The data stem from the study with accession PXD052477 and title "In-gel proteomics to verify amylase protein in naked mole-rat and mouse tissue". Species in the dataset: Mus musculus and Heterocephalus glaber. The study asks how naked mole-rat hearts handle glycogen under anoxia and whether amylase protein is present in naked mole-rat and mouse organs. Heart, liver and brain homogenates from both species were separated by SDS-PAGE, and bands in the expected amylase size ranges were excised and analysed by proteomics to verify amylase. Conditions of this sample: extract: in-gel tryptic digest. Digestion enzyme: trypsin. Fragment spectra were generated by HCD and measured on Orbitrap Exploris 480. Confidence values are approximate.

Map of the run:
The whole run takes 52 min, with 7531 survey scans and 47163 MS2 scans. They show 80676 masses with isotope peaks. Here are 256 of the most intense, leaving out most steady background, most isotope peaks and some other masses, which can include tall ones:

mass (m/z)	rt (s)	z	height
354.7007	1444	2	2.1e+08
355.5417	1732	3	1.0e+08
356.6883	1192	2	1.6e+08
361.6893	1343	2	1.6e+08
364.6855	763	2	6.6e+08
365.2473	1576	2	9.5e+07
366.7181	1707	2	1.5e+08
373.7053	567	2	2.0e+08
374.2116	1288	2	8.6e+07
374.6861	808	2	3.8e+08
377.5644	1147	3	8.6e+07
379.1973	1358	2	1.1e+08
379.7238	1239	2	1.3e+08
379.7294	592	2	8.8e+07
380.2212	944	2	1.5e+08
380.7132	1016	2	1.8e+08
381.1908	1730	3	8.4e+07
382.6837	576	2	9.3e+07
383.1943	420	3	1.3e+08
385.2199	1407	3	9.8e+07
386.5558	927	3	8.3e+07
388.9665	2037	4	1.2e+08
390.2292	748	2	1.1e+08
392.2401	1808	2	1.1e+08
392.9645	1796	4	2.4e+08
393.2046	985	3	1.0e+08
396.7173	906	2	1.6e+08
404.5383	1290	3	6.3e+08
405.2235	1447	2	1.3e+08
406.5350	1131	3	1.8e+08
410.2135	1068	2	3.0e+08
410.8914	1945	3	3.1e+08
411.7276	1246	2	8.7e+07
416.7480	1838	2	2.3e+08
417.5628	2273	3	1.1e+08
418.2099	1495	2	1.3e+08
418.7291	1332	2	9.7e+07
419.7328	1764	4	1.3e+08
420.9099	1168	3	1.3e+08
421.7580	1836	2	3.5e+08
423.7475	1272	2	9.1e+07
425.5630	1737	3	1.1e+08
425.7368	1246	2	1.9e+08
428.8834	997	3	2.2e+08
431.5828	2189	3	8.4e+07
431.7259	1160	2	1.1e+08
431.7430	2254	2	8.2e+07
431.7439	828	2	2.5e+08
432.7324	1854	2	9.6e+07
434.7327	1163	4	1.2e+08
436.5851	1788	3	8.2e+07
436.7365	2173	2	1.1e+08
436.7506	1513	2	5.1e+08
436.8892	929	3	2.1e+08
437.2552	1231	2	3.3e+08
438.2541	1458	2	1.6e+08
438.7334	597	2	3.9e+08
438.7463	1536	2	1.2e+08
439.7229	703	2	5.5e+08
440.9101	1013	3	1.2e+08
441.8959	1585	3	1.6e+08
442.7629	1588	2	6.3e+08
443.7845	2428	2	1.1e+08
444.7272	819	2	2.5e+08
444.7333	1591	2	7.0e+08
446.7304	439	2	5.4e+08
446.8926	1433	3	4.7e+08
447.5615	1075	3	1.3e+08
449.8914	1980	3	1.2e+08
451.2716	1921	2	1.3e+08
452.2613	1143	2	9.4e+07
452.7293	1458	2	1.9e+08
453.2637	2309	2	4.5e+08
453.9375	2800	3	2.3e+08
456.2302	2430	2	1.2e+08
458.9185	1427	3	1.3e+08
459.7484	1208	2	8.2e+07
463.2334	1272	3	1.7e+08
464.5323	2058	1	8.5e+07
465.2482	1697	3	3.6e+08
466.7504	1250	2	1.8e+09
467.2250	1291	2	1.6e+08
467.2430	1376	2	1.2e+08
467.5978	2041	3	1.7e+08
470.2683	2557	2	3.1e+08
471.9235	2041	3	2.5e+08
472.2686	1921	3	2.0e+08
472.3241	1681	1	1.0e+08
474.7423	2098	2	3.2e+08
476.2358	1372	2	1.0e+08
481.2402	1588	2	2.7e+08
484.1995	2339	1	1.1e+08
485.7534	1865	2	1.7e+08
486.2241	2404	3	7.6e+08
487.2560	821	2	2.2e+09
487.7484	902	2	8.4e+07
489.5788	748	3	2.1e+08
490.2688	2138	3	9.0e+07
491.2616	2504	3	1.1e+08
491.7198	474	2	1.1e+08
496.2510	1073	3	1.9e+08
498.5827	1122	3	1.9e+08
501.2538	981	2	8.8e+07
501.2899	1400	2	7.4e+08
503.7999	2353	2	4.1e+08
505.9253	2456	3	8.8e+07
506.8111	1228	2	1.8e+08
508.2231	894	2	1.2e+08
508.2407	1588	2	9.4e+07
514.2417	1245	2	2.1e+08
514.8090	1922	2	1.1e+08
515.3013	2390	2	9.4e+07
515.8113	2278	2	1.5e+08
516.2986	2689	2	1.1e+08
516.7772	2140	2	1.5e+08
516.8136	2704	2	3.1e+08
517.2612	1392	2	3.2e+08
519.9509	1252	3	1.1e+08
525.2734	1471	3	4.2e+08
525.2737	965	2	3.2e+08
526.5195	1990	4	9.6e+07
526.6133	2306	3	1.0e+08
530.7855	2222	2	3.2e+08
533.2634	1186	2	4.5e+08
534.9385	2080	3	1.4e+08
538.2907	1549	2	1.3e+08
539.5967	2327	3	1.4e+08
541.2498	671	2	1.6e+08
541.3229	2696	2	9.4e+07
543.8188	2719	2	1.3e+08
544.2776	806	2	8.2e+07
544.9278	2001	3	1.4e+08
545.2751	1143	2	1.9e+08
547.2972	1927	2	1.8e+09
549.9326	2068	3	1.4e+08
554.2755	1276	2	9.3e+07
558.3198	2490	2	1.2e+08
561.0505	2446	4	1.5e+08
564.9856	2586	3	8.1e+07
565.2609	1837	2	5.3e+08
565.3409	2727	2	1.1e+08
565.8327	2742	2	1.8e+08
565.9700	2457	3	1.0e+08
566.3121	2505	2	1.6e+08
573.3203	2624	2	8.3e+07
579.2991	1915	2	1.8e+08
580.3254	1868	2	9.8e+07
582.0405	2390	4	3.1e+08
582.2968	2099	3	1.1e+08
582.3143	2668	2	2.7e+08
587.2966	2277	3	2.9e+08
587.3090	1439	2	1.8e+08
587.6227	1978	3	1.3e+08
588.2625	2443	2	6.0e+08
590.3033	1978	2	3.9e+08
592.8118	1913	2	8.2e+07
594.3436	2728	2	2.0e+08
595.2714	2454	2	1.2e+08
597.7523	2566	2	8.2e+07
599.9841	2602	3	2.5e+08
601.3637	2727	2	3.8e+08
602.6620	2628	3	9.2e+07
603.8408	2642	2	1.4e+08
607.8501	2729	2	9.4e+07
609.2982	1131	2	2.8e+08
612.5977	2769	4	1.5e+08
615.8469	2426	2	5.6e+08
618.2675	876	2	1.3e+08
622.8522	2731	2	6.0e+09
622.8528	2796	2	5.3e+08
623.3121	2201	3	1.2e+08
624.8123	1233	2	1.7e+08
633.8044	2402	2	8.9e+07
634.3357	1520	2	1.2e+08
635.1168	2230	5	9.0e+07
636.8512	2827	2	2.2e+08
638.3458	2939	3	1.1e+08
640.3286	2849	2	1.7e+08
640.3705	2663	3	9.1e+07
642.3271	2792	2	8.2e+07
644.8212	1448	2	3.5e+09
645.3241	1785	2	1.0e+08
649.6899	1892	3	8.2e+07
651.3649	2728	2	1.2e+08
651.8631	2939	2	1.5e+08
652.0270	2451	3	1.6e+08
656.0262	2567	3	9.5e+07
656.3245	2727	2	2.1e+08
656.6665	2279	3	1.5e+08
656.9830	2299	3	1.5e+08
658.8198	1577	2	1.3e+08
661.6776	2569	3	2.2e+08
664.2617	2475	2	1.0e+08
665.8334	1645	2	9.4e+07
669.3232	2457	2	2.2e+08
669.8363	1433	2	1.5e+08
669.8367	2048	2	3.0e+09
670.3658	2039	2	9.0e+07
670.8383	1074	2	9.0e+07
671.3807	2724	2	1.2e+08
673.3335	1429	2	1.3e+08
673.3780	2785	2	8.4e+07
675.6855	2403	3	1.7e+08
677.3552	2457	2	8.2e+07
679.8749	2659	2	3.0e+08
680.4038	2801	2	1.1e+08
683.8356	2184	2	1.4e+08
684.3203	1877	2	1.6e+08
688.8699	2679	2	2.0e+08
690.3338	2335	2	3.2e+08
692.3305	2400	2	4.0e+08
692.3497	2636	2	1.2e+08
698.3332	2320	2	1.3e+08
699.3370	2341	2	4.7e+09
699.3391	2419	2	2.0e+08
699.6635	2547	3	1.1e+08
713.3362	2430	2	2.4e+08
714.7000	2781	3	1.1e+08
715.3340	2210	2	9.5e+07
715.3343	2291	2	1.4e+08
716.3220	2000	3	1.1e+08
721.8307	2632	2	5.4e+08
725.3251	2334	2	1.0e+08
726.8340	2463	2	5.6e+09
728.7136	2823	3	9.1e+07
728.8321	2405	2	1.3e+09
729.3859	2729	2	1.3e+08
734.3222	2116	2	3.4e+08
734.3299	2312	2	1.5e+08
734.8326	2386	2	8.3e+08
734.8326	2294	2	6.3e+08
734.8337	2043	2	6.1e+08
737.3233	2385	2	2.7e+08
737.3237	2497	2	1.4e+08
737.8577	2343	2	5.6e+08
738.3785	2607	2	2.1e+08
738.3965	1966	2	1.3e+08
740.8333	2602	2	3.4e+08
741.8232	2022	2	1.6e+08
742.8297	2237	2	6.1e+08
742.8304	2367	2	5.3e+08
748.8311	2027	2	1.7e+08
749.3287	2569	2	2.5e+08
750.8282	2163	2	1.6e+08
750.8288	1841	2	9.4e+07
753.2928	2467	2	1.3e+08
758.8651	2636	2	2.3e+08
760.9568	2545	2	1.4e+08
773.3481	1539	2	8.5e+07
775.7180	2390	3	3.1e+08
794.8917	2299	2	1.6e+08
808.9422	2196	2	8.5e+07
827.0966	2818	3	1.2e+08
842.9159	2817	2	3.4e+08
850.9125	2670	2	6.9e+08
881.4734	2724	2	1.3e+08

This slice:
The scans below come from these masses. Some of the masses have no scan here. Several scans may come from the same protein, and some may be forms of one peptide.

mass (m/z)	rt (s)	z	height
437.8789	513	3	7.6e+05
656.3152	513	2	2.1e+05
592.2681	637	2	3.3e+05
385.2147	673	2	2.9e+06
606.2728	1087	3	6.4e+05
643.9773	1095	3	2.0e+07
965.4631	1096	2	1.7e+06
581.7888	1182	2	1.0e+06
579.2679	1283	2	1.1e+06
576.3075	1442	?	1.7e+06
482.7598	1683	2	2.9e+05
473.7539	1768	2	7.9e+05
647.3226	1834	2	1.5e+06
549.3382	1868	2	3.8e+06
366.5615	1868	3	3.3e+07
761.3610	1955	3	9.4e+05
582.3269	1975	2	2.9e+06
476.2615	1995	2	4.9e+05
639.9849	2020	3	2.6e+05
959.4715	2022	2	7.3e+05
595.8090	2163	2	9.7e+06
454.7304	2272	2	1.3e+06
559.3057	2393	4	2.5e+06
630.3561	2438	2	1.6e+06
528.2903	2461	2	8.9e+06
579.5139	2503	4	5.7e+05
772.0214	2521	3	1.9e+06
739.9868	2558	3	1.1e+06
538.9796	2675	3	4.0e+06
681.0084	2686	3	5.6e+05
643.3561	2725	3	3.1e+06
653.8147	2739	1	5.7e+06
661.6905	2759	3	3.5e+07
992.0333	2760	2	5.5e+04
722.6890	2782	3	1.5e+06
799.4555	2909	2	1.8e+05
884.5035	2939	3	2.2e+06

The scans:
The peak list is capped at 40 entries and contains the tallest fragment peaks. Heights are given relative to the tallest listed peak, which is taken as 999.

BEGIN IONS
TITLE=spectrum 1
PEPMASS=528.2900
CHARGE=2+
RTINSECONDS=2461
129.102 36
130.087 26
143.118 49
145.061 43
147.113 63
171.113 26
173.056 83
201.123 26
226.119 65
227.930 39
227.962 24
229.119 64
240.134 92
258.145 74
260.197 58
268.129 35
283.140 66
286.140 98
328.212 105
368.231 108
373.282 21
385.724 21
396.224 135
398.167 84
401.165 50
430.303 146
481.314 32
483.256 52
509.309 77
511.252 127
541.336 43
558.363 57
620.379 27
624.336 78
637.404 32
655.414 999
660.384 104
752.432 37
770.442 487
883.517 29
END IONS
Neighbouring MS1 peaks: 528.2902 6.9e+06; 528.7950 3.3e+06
ID: DGIDPQGLLK
Match confidence: 99%
Fragment ions: 129.10 (y1-H2O+), 130.09 (y1-NH3+), 143.12 (int. GI-CO), 145.06 (a2+), 147.11 (y1+), 171.11 (int. GI), 173.06 (b2+), 201.12 (int. ID-CO), 226.12 (int. PQ), 229.12 (int. ID), 258.15 (a3+), 260.20 (y2+), 268.13 (b3-H2O+), 283.14 (int. PQG), 286.14 (b3+), 328.21 (y6++), 373.28 (y3+), 385.72 (y7++), 396.22 (int. PQGL), 398.17 (int. DPQG), 401.17 (b4+), 430.30 (y4+), 509.31 (int. PQGLL), 541.34 (y5-NH3+), 558.36 (y5+), 655.41 (y6+), 752.43 (y7-H2O+), 770.44 (y7+)

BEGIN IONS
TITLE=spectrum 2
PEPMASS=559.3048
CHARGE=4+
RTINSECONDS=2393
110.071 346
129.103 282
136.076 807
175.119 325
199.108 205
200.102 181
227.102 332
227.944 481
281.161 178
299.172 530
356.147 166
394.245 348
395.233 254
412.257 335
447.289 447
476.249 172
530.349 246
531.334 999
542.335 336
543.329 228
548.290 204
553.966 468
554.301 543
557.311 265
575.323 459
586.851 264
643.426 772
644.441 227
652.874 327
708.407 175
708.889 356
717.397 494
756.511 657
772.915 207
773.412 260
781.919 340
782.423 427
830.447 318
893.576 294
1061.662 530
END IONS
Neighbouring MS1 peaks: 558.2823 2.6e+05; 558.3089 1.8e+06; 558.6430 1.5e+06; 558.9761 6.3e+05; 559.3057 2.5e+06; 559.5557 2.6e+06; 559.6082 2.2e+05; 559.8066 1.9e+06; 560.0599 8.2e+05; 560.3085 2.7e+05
ID: QAVLYPEENEPAHILNIKR
Match confidence: 99%
Fragment ions: 110.07 (Imm-H), 136.08 (Imm-Y), 175.12 (y1+), 199.11 (int. PE-CO), 200.10 (b2+), 227.10 (int. PE), 281.16 (b3-H2O+), 299.17 (b3+), 356.15 (int. PEE), 394.25 (b4-H2O+), 395.23 (b4-NH3+), 412.26 (b4+), 447.29 (y7++), 531.33 (y9++), 553.97 (y14+++), 554.30 (y14+++ isotope), 557.31 (b5-H2O+), 575.32 (b5+), 586.85 (y10-H2O++), 643.43 (y5+), 652.87 (y11++), 708.89 (y12-NH3++), 717.40 (y12++), 756.51 (y6+), 772.92 (y13-H2O++), 773.41 (y13-NH3++), 781.92 (y13++), 782.42 (y13++ isotope), 830.45 (y14++), 893.58 (y7+), 1061.66 (y9+)

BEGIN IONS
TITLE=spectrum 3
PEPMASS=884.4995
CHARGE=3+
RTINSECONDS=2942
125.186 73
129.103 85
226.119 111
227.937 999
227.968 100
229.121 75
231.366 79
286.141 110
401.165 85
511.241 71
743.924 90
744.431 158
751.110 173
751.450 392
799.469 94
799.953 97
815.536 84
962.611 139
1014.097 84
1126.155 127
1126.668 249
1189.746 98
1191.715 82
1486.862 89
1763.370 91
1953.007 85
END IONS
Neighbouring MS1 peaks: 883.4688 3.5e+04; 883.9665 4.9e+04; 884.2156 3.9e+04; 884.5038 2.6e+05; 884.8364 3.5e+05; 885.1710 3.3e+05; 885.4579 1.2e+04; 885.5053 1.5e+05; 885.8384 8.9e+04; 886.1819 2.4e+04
Relative to scan 1, this peptide measures about 1595.91 Da heavier. The peaks in common include scan 1's b3+ and b4+. Shifted by that mass, divided by the ion's charge: scan 1's y6++ to 1126.16 (y22++ here).
ID: DGIDPQGLLKQPEAGGIFKITGLGVK
Match confidence: 60%
Fragment ions: 129.10 (y1-H2O+), 286.14 (b3+), 401.17 (b4+), 743.92 (y15++), 744.43 (y15++ isotope), 815.54 (y8+), 962.61 (y9+), 1126.16 (y22++), 1189.75 (y12+), 1486.86 (y15+)

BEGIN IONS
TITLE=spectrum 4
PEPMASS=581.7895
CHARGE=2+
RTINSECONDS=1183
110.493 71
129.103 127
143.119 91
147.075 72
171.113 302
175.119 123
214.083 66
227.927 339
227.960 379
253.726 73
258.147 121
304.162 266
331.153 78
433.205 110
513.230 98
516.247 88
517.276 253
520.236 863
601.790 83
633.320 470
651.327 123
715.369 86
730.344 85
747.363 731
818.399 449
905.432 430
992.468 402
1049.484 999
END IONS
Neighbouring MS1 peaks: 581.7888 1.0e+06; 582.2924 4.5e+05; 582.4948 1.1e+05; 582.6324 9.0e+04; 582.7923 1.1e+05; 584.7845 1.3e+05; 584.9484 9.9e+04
ID: LGSSANLSEER
Match confidence: 99%
Fragment ions: 143.12 (a2+), 171.11 (b2+), 175.12 (y1+), 258.15 (b3+), 304.16 (y2+), 433.21 (y3+), 513.23 (b6-NH3+), 520.24 (y4+), 633.32 (y5+), 747.36 (y6+), 818.40 (y7+), 905.43 (y8+), 992.47 (y9+), 1049.48 (y10+)

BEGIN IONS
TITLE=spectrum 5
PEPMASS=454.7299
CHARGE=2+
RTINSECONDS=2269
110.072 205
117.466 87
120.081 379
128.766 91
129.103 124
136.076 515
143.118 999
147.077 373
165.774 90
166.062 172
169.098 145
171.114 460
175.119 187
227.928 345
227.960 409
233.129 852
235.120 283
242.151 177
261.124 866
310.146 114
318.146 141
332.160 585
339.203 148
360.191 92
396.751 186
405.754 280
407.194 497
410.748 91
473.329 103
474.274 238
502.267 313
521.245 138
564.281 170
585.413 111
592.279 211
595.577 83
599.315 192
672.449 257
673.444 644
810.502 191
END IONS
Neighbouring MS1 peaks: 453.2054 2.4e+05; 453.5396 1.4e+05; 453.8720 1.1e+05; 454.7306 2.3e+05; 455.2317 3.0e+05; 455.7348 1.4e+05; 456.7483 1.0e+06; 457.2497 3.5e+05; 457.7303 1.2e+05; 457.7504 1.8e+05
ID: GIAPYPYAG
Match confidence: 99%
Fragment ions: 136.08 (Imm-Y), 143.12 (a2+), 147.08 (y2+), 171.11 (b2+), 242.15 (b3+), 310.15 (y3+), 332.16 (int. APY), 339.20 (b4+), 407.19 (y4+), 474.27 (a5+), 502.27 (b5+), 521.25 (int. PYPY), 592.28 (int. PYPYA), 599.32 (b6+)

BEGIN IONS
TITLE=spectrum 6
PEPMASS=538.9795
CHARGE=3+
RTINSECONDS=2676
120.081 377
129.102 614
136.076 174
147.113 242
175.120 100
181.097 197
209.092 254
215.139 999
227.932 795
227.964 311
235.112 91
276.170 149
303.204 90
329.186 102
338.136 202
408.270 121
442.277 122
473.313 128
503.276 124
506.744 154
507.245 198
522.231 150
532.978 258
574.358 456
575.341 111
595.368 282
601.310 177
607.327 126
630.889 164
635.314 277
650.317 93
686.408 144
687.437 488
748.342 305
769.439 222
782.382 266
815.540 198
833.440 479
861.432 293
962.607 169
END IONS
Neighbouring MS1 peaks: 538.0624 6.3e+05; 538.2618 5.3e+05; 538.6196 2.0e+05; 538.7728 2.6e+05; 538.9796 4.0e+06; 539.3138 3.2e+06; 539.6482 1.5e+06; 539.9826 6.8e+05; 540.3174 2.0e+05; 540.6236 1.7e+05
ID: QPEAGGIFKITGLGVK
Match confidence: 99%
Fragment ions: 120.08 (Imm-F), 129.10 (y1-H2O+), 147.11 (y1+), 209.09 (b2-NH3+), 215.14 (int. IT), 276.17 (int. FK), 303.20 (y3+), 329.19 (int. TGLG), 338.14 (b3-NH3+), 408.27 (y8++), 473.31 (y5+), 522.23 (b6-H2O+), 532.98 (precursor-H2O+++), 574.36 (y6+), 595.37 (y12++), 630.89 (y13++), 635.31 (b7-H2O+), 686.41 (y14-H2O++), 687.44 (y7+), 782.38 (b8-H2O+), 815.54 (y8+), 962.61 (y9+)

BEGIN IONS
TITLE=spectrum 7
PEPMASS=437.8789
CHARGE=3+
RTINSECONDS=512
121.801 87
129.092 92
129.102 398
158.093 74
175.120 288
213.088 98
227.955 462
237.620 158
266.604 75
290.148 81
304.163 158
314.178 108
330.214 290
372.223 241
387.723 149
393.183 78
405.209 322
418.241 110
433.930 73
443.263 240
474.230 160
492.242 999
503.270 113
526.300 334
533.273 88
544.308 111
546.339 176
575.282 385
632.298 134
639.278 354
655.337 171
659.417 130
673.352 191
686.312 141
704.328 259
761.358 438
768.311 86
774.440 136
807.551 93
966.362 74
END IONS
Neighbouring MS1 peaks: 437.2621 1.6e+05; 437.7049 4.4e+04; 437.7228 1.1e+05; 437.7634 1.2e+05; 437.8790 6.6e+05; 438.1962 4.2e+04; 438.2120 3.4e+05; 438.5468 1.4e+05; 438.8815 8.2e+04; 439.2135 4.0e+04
ID: KGSVATEM(+15.99)STER
Match confidence: 99%
Fragment ions: 158.09 (y1-NH3+), 175.12 (y1+), 237.62 (y4-H2O++), 304.16 (y2+), 372.22 (b4+), 405.21 (y3+), 443.26 (b5+), 474.23 (y4-H2O+), 492.24 (y4+), 526.30 (b6-H2O+), 544.31 (b6+), 575.28 (y5-CH4SO+), 639.28 (y5+), 655.34 (b7-H2O+), 673.35 (b7+), 768.31 (y6+)

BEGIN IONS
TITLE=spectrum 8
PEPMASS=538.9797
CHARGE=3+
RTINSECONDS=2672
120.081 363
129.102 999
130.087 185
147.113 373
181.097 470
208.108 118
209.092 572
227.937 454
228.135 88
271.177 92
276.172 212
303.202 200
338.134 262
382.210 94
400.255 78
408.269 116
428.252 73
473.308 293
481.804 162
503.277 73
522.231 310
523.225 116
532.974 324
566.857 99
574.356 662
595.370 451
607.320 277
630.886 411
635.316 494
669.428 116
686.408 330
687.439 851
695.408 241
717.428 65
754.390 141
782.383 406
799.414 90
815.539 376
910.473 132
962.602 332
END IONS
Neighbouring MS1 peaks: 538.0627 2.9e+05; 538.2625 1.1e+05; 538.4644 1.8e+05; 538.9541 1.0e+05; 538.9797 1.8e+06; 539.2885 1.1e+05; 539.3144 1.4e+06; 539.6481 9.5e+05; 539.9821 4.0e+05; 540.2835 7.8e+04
Same precursor as scan 6 and at about the same time. The peaks in common include that scan's y5+, y6+, y7+, y8+, y8++, y9+, y12++ and y13++.
ID: QPEAGGIFKITGLGVK
Match confidence: 99%
Fragment ions: 120.08 (Imm-F), 129.10 (y1-H2O+), 130.09 (y1-NH3+), 147.11 (y1+), 208.11 (b2-H2O+), 209.09 (b2-NH3+), 228.14 (int. GGI), 276.17 (int. FK), 303.20 (y3+), 338.13 (b3-NH3+), 400.26 (int. KITG), 408.27 (y8++), 473.31 (y5+), 481.80 (y9++), 522.23 (b6-H2O+), 532.97 (precursor-H2O+++), 566.86 (y11++), 574.36 (y6+), 595.37 (y12++), 630.89 (y13++), 635.32 (b7-H2O+), 669.43 (y7-H2O+), 686.41 (y14-H2O++), 687.44 (y7+), 695.41 (y14++), 782.38 (b8-H2O+), 815.54 (y8+), 910.47 (b9-H2O+), 962.60 (y9+)

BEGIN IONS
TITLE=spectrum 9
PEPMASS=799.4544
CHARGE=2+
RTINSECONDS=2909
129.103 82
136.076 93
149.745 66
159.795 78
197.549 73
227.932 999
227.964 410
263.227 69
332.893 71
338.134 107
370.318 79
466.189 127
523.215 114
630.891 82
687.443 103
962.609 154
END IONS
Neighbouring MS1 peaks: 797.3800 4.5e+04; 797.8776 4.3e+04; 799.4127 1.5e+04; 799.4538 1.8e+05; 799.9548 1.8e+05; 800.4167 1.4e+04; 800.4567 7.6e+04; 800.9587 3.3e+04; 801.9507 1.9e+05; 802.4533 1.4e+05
Relative to scan 6, this peptide measures about 17.02 Da lighter. The peaks in common include scan 6's y7+, y9+ and y13++.
ID: (-17.03)-QPEAGGIFKITGLGVK
Match confidence: 90%
Fragment ions: 129.10 (y1-H2O+), 338.13 (b3+), 466.19 (b5+), 523.22 (b6+), 630.89 (y13++), 687.44 (y7+), 962.61 (y9+)

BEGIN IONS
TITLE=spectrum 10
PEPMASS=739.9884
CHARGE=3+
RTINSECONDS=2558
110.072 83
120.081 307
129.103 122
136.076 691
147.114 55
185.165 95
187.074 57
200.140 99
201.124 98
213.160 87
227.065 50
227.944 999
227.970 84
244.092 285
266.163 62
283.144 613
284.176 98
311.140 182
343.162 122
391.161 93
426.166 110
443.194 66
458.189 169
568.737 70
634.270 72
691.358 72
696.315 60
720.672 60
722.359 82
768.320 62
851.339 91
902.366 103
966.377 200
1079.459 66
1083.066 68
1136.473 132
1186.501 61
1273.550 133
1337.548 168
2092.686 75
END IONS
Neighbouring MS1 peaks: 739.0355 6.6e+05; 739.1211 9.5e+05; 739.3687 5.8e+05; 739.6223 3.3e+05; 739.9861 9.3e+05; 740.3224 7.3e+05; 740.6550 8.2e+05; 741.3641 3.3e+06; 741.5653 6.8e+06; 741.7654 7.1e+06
ID: YFDQVDISNGLDW(+31.99)SM(+15.99)DHK
Match confidence: 85%
Fragment ions: 110.07 (Imm-H), 120.08 (Imm-F), 129.10 (y1-H2O+), 136.08 (Imm-Y), 147.11 (y1+), 201.12 (int. IS), 244.09 (int. DQ), 266.16 (y2-H2O+), 283.14 (a2+), 284.18 (y2+), 311.14 (b2+), 343.16 (int. DQV), 391.16 (int. FDQ), 426.17 (b3+), 458.19 (int. DQVD), 568.74 (y9++), 768.32 (b6+), 851.34 (y6+), 902.37 (y7-CH4SO+), 966.38 (y7+), 1079.46 (y8+), 1136.47 (y9+), 1273.55 (y11-CH4SO+), 1337.55 (y11+)

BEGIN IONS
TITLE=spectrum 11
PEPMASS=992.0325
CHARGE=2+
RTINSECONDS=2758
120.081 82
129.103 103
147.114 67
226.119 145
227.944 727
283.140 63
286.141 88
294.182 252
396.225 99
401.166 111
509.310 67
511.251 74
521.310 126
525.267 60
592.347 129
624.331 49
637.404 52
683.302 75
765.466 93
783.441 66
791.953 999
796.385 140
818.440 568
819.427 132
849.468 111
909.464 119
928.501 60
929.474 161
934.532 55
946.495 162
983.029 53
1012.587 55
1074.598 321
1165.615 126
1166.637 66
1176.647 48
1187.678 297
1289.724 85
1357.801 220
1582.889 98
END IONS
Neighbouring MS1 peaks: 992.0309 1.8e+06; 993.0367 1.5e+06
Relative to scan 1, this peptide measures about 927.49 Da heavier. Recurring here: that scan's b3+, b4+ and y1+. Shifted by that mass, divided by the ion's charge: scan 1's y2+ to 1187.68 (y11+ here), y4+ to 1357.80 (y13+ here), y6+ to 1582.89 (y15+ here), y6++ to 791.95 (y15++ here), y7++ to 849.47 (y16++ here).
ID: DGIDPQGLLKQPEAGGIFK
Match confidence: 99%
Fragment ions: 120.08 (Imm-F), 129.10 (y1-H2O+), 147.11 (y1+), 226.12 (int. PQ), 283.14 (int. PQG), 286.14 (b3+), 294.18 (y2+), 396.23 (int. PQGL), 401.17 (b4+), 509.31 (int. PQGLL), 521.31 (y5+), 525.27 (int. PEAGGI), 592.35 (y6+), 637.40 (int. PQGLLK), 683.30 (b7+), 783.44 (y15-NH3++), 791.95 (y15++), 796.39 (b8+), 818.44 (y8+), 849.47 (y16++), 909.46 (b9+), 928.50 (y9-H2O+), 929.47 (y9-NH3+), 934.53 (y18++), 946.50 (y9+), 983.03 (precursor-H2O++), 1074.60 (y10+), 1165.62 (b11+), 1187.68 (y11+), 1357.80 (y13+), 1582.89 (y15+)

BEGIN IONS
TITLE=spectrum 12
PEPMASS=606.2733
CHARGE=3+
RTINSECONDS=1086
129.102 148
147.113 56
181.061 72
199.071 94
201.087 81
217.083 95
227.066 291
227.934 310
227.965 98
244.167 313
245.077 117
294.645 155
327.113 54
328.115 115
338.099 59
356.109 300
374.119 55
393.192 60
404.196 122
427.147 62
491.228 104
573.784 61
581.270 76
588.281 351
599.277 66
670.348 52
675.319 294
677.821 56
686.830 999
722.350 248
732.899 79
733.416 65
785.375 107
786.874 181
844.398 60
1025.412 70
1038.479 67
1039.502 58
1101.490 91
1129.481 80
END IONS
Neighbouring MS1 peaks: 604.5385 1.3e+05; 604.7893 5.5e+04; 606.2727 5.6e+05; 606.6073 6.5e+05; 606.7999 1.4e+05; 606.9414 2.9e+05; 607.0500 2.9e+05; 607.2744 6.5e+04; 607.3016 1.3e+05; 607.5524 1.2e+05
ID: EDEAPERESVSPSC(+57.02)PK
Match confidence: 99%
Fragment ions: 129.10 (y1-H2O+), 147.11 (y1+), 201.09 (int. EA), 217.08 (a2+), 227.07 (b2-H2O+), 244.17 (y2+), 245.08 (b2+), 294.65 (y5++), 356.11 (b3-H2O+), 374.12 (b3+), 404.20 (y3+), 427.15 (b4-H2O+), 491.23 (y4+), 573.78 (y10++), 588.28 (y5+), 599.28 (int. PERES), 675.32 (y6+), 677.82 (y12-H2O++), 686.83 (y12++), 722.35 (y13++), 786.87 (y14++), 844.40 (y15++), 1025.41 (b9-H2O+)

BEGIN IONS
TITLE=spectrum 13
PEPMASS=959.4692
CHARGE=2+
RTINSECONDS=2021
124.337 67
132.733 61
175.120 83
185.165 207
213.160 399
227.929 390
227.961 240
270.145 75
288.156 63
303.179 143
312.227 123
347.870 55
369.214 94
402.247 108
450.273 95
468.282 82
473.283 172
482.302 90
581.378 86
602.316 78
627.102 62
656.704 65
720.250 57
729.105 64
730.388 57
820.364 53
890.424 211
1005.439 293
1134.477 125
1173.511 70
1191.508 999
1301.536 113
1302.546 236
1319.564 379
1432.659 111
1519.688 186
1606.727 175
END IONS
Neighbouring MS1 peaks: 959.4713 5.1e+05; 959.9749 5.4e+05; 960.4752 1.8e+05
ID: LVVSSLQGEDC(+57.02)QEAVQR
Match confidence: 99%
Fragment ions: 175.12 (y1+), 185.17 (a2+), 213.16 (b2+), 270.15 (int. SSL-H2O), 288.16 (int. SSL), 303.18 (y2+), 312.23 (b3+), 402.25 (y3+), 468.28 (b5-H2O+), 473.28 (y4+), 602.32 (y5+), 730.39 (y6+), 890.42 (y7+), 1005.44 (y8+), 1134.48 (y9+), 1173.51 (y10-H2O+), 1191.51 (y10+), 1301.54 (y11-H2O+), 1302.55 (y11-NH3+), 1319.56 (y11+), 1432.66 (y12+), 1519.69 (y13+), 1606.73 (y14+)

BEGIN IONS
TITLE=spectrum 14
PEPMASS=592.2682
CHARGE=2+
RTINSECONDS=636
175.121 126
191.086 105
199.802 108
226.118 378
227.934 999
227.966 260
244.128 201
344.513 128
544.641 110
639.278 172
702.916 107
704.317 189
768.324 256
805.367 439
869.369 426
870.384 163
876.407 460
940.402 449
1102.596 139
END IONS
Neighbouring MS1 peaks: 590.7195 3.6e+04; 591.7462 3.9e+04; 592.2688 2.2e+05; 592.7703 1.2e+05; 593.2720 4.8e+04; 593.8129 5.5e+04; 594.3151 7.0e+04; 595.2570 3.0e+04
Relative to scan 7, this peptide measures about 128.09 Da lighter. Shared peaks include scan 7's y1+, y5+ and y6+. Shifted by that mass: scan 7's b4+ to 244.13 (b3+ here).
ID: GSVATEM(+15.99)STER
Match confidence: 99%
Fragment ions: 175.12 (y1+), 226.12 (b3-H2O+), 244.13 (b3+), 639.28 (y5+), 768.32 (y6+), 805.37 (y7-CH4SO+), 869.37 (y7+), 876.41 (y8-CH4SO+), 940.40 (y8+)

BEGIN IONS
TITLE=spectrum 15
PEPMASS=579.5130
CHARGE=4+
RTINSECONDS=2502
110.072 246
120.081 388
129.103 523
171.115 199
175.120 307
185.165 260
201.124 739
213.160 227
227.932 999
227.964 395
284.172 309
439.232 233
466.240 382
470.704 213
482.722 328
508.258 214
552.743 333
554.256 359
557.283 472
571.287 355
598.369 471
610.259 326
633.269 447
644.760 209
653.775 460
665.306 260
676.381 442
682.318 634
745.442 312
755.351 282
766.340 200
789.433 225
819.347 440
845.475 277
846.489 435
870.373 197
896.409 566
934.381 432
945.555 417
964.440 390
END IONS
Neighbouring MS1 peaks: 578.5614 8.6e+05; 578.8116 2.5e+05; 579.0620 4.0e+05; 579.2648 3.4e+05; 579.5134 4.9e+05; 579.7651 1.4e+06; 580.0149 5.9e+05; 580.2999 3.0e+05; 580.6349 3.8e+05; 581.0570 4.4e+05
ID: KYFDQVDISN(+0.98)GLDWSM(+15.99)DHK
Match confidence: 90%
Fragment ions: 110.07 (Imm-H), 120.08 (Imm-F), 129.10 (y1-H2O+), 284.17 (y2+), 439.23 (b3+), 552.74 (y9++), 554.26 (b4+), 610.26 (y10++), 633.27 (y5+), 644.76 (y11-H2O++), 653.78 (y11++), 665.31 (b5-NH3+), 682.32 (b5+), 755.35 (y6-CH4SO+), 819.35 (y6+), 870.37 (y7-CH4SO+), 896.41 (b7+), 934.38 (y7+)

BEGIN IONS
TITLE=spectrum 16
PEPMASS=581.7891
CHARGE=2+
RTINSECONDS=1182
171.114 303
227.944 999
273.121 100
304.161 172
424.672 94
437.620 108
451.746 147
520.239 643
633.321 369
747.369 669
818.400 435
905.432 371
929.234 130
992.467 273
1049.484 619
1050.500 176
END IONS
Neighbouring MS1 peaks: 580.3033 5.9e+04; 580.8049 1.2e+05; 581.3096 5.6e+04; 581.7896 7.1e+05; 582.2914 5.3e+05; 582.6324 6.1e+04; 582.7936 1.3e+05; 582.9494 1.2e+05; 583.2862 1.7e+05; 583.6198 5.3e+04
The same precursor as scan 4 and at about the same time. The peaks in common include scan 4's y2+, y4+, y5+, y6+, y7+, y8+, y9+ and y10+.
ID: LGSSANLSEER
Match confidence: 99%
Fragment ions: 171.11 (b2+), 273.12 (int. SAN), 304.16 (y2+), 520.24 (y4+), 633.32 (y5+), 747.37 (y6+), 818.40 (y7+), 905.43 (y8+), 992.47 (y9+), 1049.48 (y10+)

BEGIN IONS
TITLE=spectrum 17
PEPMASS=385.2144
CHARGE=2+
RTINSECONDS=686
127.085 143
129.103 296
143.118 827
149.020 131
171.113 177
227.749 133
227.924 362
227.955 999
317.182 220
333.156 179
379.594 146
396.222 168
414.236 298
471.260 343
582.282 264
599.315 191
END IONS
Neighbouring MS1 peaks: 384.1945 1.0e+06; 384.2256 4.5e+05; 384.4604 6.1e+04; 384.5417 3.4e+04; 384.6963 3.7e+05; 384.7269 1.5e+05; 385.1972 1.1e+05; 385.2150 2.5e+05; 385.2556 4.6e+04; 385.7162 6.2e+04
ID: LGQPQVQ
Match confidence: 50%
Fragment ions: 143.12 (a2+), 171.11 (b2+), 396.22 (b4+), 471.26 (y4+), 582.28 (y5-NH3+), 599.32 (y5+)

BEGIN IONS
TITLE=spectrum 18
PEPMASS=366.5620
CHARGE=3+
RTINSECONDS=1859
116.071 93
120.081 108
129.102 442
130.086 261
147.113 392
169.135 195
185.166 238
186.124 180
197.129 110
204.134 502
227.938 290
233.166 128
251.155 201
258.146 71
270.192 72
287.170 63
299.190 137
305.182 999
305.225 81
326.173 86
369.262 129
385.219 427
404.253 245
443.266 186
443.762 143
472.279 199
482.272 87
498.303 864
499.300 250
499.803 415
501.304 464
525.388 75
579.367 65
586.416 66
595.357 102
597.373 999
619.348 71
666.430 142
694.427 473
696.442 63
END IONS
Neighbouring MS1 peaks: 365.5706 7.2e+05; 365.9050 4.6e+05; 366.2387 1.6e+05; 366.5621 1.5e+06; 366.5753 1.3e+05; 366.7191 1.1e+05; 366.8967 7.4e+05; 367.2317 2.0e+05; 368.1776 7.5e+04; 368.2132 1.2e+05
ID: VIRLDPVTGK
Match confidence: 99%
Fragment ions: 129.10 (y1-H2O+), 130.09 (y1-NH3+), 147.11 (y1+), 169.14 (int. PV-CO), 185.17 (a2+), 186.12 (y2-H2O+), 197.13 (int. PV), 204.13 (y2+), 233.17 (b4-NH3++), 251.16 (y5++), 258.15 (int. VTG), 270.19 (int. IR), 287.17 (y3-H2O+), 299.19 (b5++), 305.18 (y3+), 326.17 (int. LDP), 369.26 (b3+), 385.22 (int. RLD), 404.25 (y4+), 443.27 (y8++), 482.27 (int. RLDP), 498.30 (int. IRLD), 499.80 (y9++), 501.30 (y5+), 579.37 (b5-H2O+), 597.37 (b5+), 666.43 (a6+), 694.43 (b6+)

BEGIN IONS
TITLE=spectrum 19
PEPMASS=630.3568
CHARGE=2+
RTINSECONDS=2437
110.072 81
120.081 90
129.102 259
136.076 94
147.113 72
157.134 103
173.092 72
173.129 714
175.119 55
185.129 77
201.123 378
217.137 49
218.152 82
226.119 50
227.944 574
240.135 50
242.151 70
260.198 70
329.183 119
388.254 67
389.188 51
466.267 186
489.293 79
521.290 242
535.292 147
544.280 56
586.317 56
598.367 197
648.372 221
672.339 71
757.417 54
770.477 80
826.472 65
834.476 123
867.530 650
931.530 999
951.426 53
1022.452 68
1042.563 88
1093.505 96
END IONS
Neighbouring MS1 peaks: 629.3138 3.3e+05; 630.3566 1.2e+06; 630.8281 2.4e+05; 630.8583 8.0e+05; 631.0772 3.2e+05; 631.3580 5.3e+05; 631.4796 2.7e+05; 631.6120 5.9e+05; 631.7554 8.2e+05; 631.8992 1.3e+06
ID: SLQPSVLM(+15.99)QLK
Match confidence: 99%
Fragment ions: 129.10 (y1-H2O+), 147.11 (y1+), 173.13 (a2+), 201.12 (b2+), 226.12 (int. QP), 242.15 (int. LQ), 260.20 (y2+), 329.18 (b3+), 388.25 (y3+), 389.19 (int. LM(+15.99)Q), 466.27 (y8++), 521.29 (y9-H2O++), 535.29 (y4+), 544.28 (int. PSVLM(+15.99)), 648.37 (y5+), 672.34 (int. PSVLM(+15.99)Q), 770.48 (y7-CH4SO+), 834.48 (y7+), 867.53 (y8-CH4SO+), 931.53 (y8+), 1042.56 (y9-NH3+)

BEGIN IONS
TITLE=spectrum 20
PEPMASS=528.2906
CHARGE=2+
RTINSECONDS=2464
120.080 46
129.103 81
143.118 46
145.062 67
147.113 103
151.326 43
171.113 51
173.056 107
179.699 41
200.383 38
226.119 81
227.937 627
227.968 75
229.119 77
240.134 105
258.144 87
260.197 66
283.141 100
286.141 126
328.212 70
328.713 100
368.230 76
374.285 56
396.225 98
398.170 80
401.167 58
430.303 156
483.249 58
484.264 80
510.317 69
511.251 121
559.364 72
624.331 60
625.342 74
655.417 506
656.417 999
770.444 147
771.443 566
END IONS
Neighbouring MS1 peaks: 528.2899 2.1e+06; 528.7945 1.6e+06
The same precursor as scan 1 and at about the same time. Shared peaks include that scan's b3+, b4+, y1+, y2+, y4+, y6+, y6++ and y7+.
ID: DGIDPQGLLK
Match confidence: 99%
Fragment ions: 129.10 (y1-H2O+), 145.06 (a2+), 147.11 (y1+), 173.06 (b2+), 258.14 (a3+), 260.20 (y2+), 283.14 (int. PQG), 286.14 (b3+), 328.21 (y6++), 396.23 (int. PQGL), 398.17 (int. DPQG), 401.17 (b4+), 430.30 (y4+), 655.42 (y6+), 770.44 (y7+)

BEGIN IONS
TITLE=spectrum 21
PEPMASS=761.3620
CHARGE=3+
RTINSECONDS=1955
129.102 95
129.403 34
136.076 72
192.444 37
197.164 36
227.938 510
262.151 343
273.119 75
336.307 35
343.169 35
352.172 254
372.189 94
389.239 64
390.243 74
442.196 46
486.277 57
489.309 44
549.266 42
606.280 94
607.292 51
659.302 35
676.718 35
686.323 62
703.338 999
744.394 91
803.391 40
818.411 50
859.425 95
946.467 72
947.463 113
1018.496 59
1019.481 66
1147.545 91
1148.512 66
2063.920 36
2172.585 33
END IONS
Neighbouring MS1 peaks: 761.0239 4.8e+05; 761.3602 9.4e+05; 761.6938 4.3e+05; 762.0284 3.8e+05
ID: KYIYSYEAETSSGVPGTADSR via the M+1 peak
Match confidence: 99%
Fragment ions: 136.08 (Imm-Y), 262.15 (y2+), 343.17 (y7-H2O++), 352.17 (y7++), 442.20 (int. PGTAD), 549.27 (y5+), 606.28 (y6+), 659.30 (b11-H2O++), 686.32 (y7-NH3+), 703.34 (y7+), 818.41 (b6+), 859.43 (y9+), 946.47 (y10+), 947.46 (b7+), 1018.50 (b8+), 1147.55 (b9+)

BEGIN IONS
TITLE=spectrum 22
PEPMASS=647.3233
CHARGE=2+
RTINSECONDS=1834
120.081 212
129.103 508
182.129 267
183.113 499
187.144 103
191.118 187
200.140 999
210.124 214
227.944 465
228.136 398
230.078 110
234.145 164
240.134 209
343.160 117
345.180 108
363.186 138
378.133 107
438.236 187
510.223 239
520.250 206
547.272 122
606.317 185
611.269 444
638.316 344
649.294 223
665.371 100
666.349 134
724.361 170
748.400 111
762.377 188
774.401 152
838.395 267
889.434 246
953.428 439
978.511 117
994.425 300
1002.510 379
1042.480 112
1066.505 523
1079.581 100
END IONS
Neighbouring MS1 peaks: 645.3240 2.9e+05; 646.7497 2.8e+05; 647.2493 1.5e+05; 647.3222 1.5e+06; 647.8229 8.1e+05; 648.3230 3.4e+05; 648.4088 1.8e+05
ID: QVLDNLTM(+15.99)EKS
Match confidence: 99%
Fragment ions: 200.14 (a2+), 210.12 (b2-H2O+), 228.14 (b2+), 230.08 (int. DN), 234.15 (y2+), 343.16 (int. LDN), 345.18 (y3-H2O+), 363.19 (y3+), 378.13 (int. TM(+15.99)E), 438.24 (b4-H2O+), 510.22 (y4+), 547.27 (y5-CH4SO+), 611.27 (y5+), 638.32 (precursor-H2O++), 665.37 (b6-H2O+), 666.35 (b6-NH3+), 724.36 (y6+), 774.40 (y7-CH4SO+), 838.40 (y7+), 953.43 (y8+), 1002.51 (y9-CH4SO+), 1042.48 (b9-H2O+), 1066.51 (y9+)

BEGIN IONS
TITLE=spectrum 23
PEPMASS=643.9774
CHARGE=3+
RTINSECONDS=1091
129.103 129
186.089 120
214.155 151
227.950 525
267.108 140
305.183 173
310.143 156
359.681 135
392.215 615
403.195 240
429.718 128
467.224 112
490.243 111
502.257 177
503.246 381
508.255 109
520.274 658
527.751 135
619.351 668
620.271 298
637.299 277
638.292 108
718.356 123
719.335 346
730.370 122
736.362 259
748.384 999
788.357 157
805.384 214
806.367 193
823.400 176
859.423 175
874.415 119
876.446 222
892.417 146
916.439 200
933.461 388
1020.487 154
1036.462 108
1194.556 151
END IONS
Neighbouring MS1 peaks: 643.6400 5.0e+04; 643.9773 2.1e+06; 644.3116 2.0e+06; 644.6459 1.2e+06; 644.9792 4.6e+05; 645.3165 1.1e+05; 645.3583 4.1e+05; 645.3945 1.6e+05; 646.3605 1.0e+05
ID: QIEHEVSSSGQEVQSSAK
Match confidence: 99%
Fragment ions: 129.10 (y1-H2O+), 186.09 (int. GQ), 214.16 (a2+), 267.11 (int. EH), 305.18 (y3+), 310.14 (b5-H2O++), 359.68 (b6-H2O++), 392.22 (y4+), 403.20 (b7-H2O++), 429.72 (y8-H2O++), 490.24 (b4-H2O+), 502.26 (y5-H2O+), 503.25 (y5-NH3+), 508.26 (b4+), 520.27 (y5+), 527.75 (b10++), 619.35 (y6+), 620.27 (b5-NH3+), 637.30 (b5+), 638.29 (precursor-NH3+++), 718.36 (b6-H2O+), 719.34 (b6-NH3+), 730.37 (y7-H2O+), 736.36 (b6+), 748.38 (y7+), 805.38 (b7-H2O+), 806.37 (b7-NH3+), 823.40 (b7+), 859.42 (y8-NH3+), 876.45 (y8+), 892.42 (b17++), 916.44 (y9-NH3+), 933.46 (y9+), 1020.49 (y10+), 1036.46 (b10-H2O+), 1194.56 (y12+)

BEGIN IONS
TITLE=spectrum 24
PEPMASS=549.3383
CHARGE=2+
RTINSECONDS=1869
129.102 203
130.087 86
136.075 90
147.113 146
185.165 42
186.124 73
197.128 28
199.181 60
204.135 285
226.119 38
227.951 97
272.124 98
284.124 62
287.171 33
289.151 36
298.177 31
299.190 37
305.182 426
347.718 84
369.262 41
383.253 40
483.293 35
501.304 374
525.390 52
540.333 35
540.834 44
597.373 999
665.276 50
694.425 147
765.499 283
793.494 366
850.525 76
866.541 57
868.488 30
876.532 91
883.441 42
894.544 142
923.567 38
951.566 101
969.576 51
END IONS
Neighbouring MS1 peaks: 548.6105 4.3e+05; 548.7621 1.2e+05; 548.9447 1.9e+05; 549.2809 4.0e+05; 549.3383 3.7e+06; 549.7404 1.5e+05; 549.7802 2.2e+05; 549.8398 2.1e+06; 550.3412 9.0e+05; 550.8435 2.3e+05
Same neutral mass as scan 18, at another charge and at about the same time. Recurring here: scan 18's b3+, b5+, b5++, b6+, y1+, y2+, y3+ and y5+.
ID: VIRLDPVTGK
Match confidence: 99%
Fragment ions: 129.10 (y1-H2O+), 130.09 (y1-NH3+), 147.11 (y1+), 185.17 (a2+), 186.12 (y2-H2O+), 197.13 (int. PV), 204.14 (y2+), 287.17 (y3-H2O+), 298.18 (int. PVT), 299.19 (b5++), 305.18 (y3+), 347.72 (b6++), 369.26 (b3+), 483.29 (y5-H2O+), 501.30 (y5+), 540.33 (precursor-H2O++), 540.83 (precursor-H2O++ isotope), 597.37 (b5+), 694.43 (b6+), 765.50 (a7+), 793.49 (b7+), 868.49 (y8-NH3+), 876.53 (b8-H2O+), 894.54 (b8+), 923.57 (a9+), 951.57 (b9+)

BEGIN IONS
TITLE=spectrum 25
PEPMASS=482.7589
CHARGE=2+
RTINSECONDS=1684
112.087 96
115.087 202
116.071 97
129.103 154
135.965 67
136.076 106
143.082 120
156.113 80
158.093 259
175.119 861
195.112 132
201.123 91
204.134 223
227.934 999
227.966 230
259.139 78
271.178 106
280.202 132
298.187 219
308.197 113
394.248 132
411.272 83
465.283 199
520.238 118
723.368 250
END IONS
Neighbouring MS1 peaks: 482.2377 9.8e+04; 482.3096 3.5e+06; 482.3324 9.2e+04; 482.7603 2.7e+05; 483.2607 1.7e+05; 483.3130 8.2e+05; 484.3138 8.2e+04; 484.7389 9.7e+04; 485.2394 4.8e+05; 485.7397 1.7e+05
ID: not identified

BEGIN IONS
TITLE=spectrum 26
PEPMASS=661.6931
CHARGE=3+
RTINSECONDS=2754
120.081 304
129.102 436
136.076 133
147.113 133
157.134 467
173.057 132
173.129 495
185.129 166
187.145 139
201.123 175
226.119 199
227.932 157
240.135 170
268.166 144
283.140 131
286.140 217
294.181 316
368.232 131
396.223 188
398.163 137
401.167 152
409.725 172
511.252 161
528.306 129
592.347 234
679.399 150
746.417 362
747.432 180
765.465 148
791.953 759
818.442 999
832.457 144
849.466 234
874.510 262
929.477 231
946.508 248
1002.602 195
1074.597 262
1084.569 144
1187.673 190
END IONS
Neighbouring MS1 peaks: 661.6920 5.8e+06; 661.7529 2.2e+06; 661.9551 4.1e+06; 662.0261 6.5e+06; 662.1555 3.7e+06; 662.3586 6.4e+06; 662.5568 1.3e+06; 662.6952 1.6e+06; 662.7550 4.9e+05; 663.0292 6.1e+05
The same neutral mass as scan 11, at another charge and at about the same time. The peaks in common include that scan's y2+, y6+, y8+, y9+, y10+, y11+, y15++ and y16++.
ID: DGIDPQGLLKQPEAGGIFK
Match confidence: 99%
Fragment ions: 120.08 (Imm-F), 129.10 (y1-H2O+), 147.11 (y1+), 173.06 (b2+), 226.12 (int. PQ), 283.14 (int. PQG), 286.14 (b3+), 294.18 (y2+), 396.22 (int. PQGL), 401.17 (b4+), 409.73 (y8++), 592.35 (y6+), 679.40 (y13++), 791.95 (y15++), 818.44 (y8+), 849.47 (y16++), 929.48 (y9-NH3+), 946.51 (y9+), 1074.60 (y10+), 1187.67 (y11+)

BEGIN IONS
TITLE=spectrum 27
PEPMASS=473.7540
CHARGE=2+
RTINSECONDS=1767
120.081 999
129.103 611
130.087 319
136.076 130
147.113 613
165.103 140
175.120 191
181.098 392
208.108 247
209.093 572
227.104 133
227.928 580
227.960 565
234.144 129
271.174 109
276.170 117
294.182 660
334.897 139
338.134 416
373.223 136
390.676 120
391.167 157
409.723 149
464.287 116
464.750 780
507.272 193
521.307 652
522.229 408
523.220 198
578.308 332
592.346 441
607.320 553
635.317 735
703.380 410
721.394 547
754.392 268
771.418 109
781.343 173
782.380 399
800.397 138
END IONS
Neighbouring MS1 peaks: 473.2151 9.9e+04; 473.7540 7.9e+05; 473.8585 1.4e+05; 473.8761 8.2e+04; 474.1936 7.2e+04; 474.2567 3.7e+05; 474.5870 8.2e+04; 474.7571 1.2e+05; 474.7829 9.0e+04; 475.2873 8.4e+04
Against scan 11, the neutral mass is about 1036.56 Da lighter. Recurring here: scan 11's y1+, y2+, y5+ and y6+.
ID: QPEAGGIFK
Match confidence: 99%
Fragment ions: 120.08 (Imm-F), 129.10 (y1-H2O+), 130.09 (y1-NH3+), 147.11 (y1+), 208.11 (b2-H2O+), 209.09 (b2-NH3+), 227.10 (int. PE), 276.17 (y2-H2O+), 294.18 (y2+), 338.13 (b3-NH3+), 409.72 (y8++), 464.29 (y4+), 464.75 (precursor-H2O++), 521.31 (y5+), 522.23 (b6-H2O+), 523.22 (b6-NH3+), 592.35 (y6+), 635.32 (b7-H2O+), 703.38 (y7-H2O+), 721.39 (y7+), 782.38 (b8-H2O+), 800.40 (b8+)

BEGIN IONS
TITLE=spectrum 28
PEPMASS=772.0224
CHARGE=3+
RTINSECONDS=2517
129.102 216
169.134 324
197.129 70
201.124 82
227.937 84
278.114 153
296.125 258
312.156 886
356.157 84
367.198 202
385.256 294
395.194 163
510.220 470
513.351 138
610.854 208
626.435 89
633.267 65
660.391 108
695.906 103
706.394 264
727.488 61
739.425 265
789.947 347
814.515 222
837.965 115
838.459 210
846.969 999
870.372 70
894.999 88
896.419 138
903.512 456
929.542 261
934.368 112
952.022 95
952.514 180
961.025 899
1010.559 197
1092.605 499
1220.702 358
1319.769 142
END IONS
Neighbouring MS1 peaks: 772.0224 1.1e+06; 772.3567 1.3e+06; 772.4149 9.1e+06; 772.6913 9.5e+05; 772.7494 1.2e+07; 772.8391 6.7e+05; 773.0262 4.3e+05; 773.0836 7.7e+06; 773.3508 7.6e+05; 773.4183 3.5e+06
Compared with scan 15, this peptide measures about 0.98 Da lighter. Recurring here: scan 15's b7+, y5+ and y7+.
ID: KYFDQVDISNGLDWSM(+15.99)DHK
Match confidence: 60%
Fragment ions: 129.10 (y1-H2O+), 633.27 (y5+), 870.37 (y7-CH4SO+), 896.42 (b7+), 934.37 (y7+)

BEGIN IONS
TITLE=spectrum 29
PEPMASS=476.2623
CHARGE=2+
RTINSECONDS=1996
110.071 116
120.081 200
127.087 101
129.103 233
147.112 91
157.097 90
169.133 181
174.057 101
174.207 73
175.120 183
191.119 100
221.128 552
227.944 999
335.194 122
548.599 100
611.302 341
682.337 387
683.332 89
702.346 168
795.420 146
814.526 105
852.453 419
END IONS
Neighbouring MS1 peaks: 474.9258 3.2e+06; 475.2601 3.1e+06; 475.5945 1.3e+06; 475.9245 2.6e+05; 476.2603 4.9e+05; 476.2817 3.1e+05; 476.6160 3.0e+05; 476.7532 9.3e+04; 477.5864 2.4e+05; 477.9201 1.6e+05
ID: VGLAFESTK
Match confidence: 99%
Fragment ions: 120.08 (Imm-F), 129.10 (a2+), 147.11 (y1+), 157.10 (b2+), 335.19 (y3+), 611.30 (y5+), 682.34 (y6+), 795.42 (y7+), 852.45 (y8+)

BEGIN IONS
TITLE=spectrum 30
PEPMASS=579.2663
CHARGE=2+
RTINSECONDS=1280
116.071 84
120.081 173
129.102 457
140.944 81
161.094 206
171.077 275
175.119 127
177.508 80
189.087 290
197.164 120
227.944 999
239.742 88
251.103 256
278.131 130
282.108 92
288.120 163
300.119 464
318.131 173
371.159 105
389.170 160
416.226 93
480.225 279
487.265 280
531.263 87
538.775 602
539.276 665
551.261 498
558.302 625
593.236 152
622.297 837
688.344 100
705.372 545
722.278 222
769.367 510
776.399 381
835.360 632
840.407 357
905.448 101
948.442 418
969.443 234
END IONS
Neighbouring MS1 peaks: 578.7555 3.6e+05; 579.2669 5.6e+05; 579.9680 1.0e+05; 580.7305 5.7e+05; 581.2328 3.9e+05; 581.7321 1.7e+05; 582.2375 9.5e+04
ID: TSEAFAAAM(+15.99)SR
Match confidence: 99%
Fragment ions: 120.08 (Imm-F), 161.09 (a2+), 171.08 (b2-H2O+), 175.12 (y1+), 189.09 (b2+), 288.12 (int. SEA), 300.12 (b3-H2O+), 318.13 (b3+), 371.16 (b4-H2O+), 389.17 (b4+), 416.23 (y4-CH4SO+), 480.23 (y4+), 487.27 (y5-CH4SO+), 551.26 (y5+), 558.30 (y6-CH4SO+), 622.30 (y6+), 705.37 (y7-CH4SO+), 769.37 (y7+), 840.41 (y8+), 905.45 (y9-CH4SO+), 969.44 (y9+)

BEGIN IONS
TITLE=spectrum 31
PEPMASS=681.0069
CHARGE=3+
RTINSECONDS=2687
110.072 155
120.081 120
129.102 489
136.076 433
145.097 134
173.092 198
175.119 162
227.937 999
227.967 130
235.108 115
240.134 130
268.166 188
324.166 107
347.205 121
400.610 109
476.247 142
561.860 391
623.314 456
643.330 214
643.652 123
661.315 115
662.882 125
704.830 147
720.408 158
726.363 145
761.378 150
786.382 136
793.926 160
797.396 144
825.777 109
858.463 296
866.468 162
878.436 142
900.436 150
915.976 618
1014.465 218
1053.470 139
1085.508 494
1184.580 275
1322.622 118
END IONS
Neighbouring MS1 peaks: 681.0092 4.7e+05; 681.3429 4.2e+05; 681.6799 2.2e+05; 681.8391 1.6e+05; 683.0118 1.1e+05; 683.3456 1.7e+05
ID: ATLYALSHVANNYFEATR
Match confidence: 90%
Fragment ions: 110.07 (Imm-H), 120.08 (Imm-F), 136.08 (Imm-Y), 145.10 (a2+), 173.09 (b2+), 175.12 (y1+), 235.11 (int. YA), 268.17 (b3-H2O+), 324.17 (int. SHV), 347.21 (y3+), 476.25 (y4+), 623.31 (y5+), 661.32 (y11++), 704.83 (y12++), 761.38 (y13++), 786.38 (y6+), 878.44 (y15++), 900.44 (y7+), 1014.47 (y8+), 1085.51 (y9+), 1184.58 (y10+)

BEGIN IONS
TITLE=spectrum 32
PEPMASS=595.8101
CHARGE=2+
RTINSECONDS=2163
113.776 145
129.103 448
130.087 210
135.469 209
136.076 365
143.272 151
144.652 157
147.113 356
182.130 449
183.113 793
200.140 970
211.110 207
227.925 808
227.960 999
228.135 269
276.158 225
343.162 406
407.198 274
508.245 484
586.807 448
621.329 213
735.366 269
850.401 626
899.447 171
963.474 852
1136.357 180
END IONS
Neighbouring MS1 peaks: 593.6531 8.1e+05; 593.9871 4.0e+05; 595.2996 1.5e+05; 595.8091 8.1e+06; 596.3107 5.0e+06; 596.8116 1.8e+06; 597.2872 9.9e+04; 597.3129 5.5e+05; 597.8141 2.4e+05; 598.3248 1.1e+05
Against scan 22, this peptide measures about 103.03 Da lighter. Shared peaks include that scan's b2+. Shifted by that mass: scan 22's y4+ to 407.20 (y3+ here), y5+ to 508.25 (y4+ here), y6+ to 621.33 (y5+ here), y7+ to 735.37 (y6+ here), y8+ to 850.40 (y7+ here).
ID: QVLDNLTMEK
Match confidence: 99%
Fragment ions: 129.10 (y1-H2O+), 130.09 (y1-NH3+), 147.11 (y1+), 200.14 (a2+), 211.11 (b2-NH3+), 228.14 (b2+), 276.16 (y2+), 343.16 (int. LDN), 407.20 (y3+), 508.25 (y4+), 586.81 (precursor-H2O++), 621.33 (y5+), 735.37 (y6+), 850.40 (y7+)

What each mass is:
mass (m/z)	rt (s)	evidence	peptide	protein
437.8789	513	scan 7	KGSVATEM(+15.99)STER	Apob
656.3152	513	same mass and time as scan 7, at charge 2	KGSVATEM(+15.99)STER	Apob
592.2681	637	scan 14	GSVATEM(+15.99)STER	Apob
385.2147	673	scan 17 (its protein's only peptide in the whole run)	LGQPQVQ (only a guess)	Mitochondrial import inner membrane translocase subunit TIM50 (G5BDU0), if the peptide is right (rests on one peptide)
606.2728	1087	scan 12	EDEAPERESVSPSC(+57.02)PK	Apob
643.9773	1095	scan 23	QIEHEVSSSGQEVQSSAK	KRT9 of Homo sapiens (or a close relative), a contaminant
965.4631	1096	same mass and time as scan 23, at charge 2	QIEHEVSSSGQEVQSSAK	KRT9 of Homo sapiens (or a close relative), a contaminant
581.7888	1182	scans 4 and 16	LGSSANLSEER	Commd5
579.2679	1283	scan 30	TSEAFAAAM(+15.99)SR	Apob
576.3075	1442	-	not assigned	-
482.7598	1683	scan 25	not assigned	-
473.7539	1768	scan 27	QPEAGGIFK	Rgn
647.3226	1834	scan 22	QVLDNLTM(+15.99)EKS	KRT9 of Homo sapiens (or a close relative), a contaminant
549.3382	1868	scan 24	VIRLDPVTGK	Rgn
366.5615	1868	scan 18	VIRLDPVTGK	Rgn
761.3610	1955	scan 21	KYIYSYEAETSSGVPGTADSR via the M+1 peak	Apob
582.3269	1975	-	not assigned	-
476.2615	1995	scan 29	VGLAFESTK	Apob
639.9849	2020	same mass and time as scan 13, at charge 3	LVVSSLQGEDC(+57.02)QEAVQR	Commd5
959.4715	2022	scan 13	LVVSSLQGEDC(+57.02)QEAVQR	Commd5
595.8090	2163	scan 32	QVLDNLTMEK	KRT9 of Homo sapiens (or a close relative), a contaminant
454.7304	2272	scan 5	GIAPYPYAG	Rgn
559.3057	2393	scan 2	QAVLYPEENEPAHILNIKR	Apob
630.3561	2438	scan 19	SLQPSVLM(+15.99)QLK	Commd5
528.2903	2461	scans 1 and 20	DGIDPQGLLK	Rgn
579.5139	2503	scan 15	KYFDQVDISN(+0.98)GLDWSM(+15.99)DHK	Rgn
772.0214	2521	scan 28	KYFDQVDISNGLDWSM(+15.99)DHK (uncertain)	Rgn, if the peptide is right
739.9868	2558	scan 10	YFDQVDISNGLDW(+31.99)SM(+15.99)DHK	Rgn
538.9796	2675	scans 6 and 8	QPEAGGIFKITGLGVK	Rgn
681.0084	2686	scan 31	ATLYALSHVANNYFEATR	Apob
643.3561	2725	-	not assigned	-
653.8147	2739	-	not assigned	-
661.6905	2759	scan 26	DGIDPQGLLKQPEAGGIFK	Rgn
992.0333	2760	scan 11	DGIDPQGLLKQPEAGGIFK	Rgn
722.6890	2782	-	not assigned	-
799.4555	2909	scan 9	(-17.03)-QPEAGGIFKITGLGVK	Rgn
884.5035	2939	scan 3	DGIDPQGLLKQPEAGGIFKITGLGVK (uncertain)	Rgn, if the peptide is right

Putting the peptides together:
- Scans 1, 5, 6, 8, 9, 10, 11, 15, 18, 20, 24, 26 and 27: 8 peptides of Regucalcin (Rgn, A0AAX6QAM2, Heterocephalus glaber). These scans cover residues 147-165, 226-235 and 267-301 of its 301 residues. Scans 3 and 28 may belong here too.
- Scans 2, 7, 12, 14, 21, 29, 30 and 31: 8 peptides of Apolipoprotein B-100 (Apob, A0AAX6NXE2, Heterocephalus glaber). These scans cover residues 25-40, 50-70, 117-127, 139-157, 195-206, 305-313 and 439-456 of its 4572 residues.
- Scans 4, 13, 16 and 19: 3 peptides of COMM domain-containing protein 5 (Commd5, G5C5R0, Heterocephalus glaber). These scans cover residues 54-81 and 171-181 of its 224 residues.
- Scans 22, 23 and 32: 3 peptides of Keratin, type I cytoskeletal 9 (KRT9, P35527, Homo sapiens), a common contaminant. These scans cover residues 262-272 and 351-368 of its 623 residues.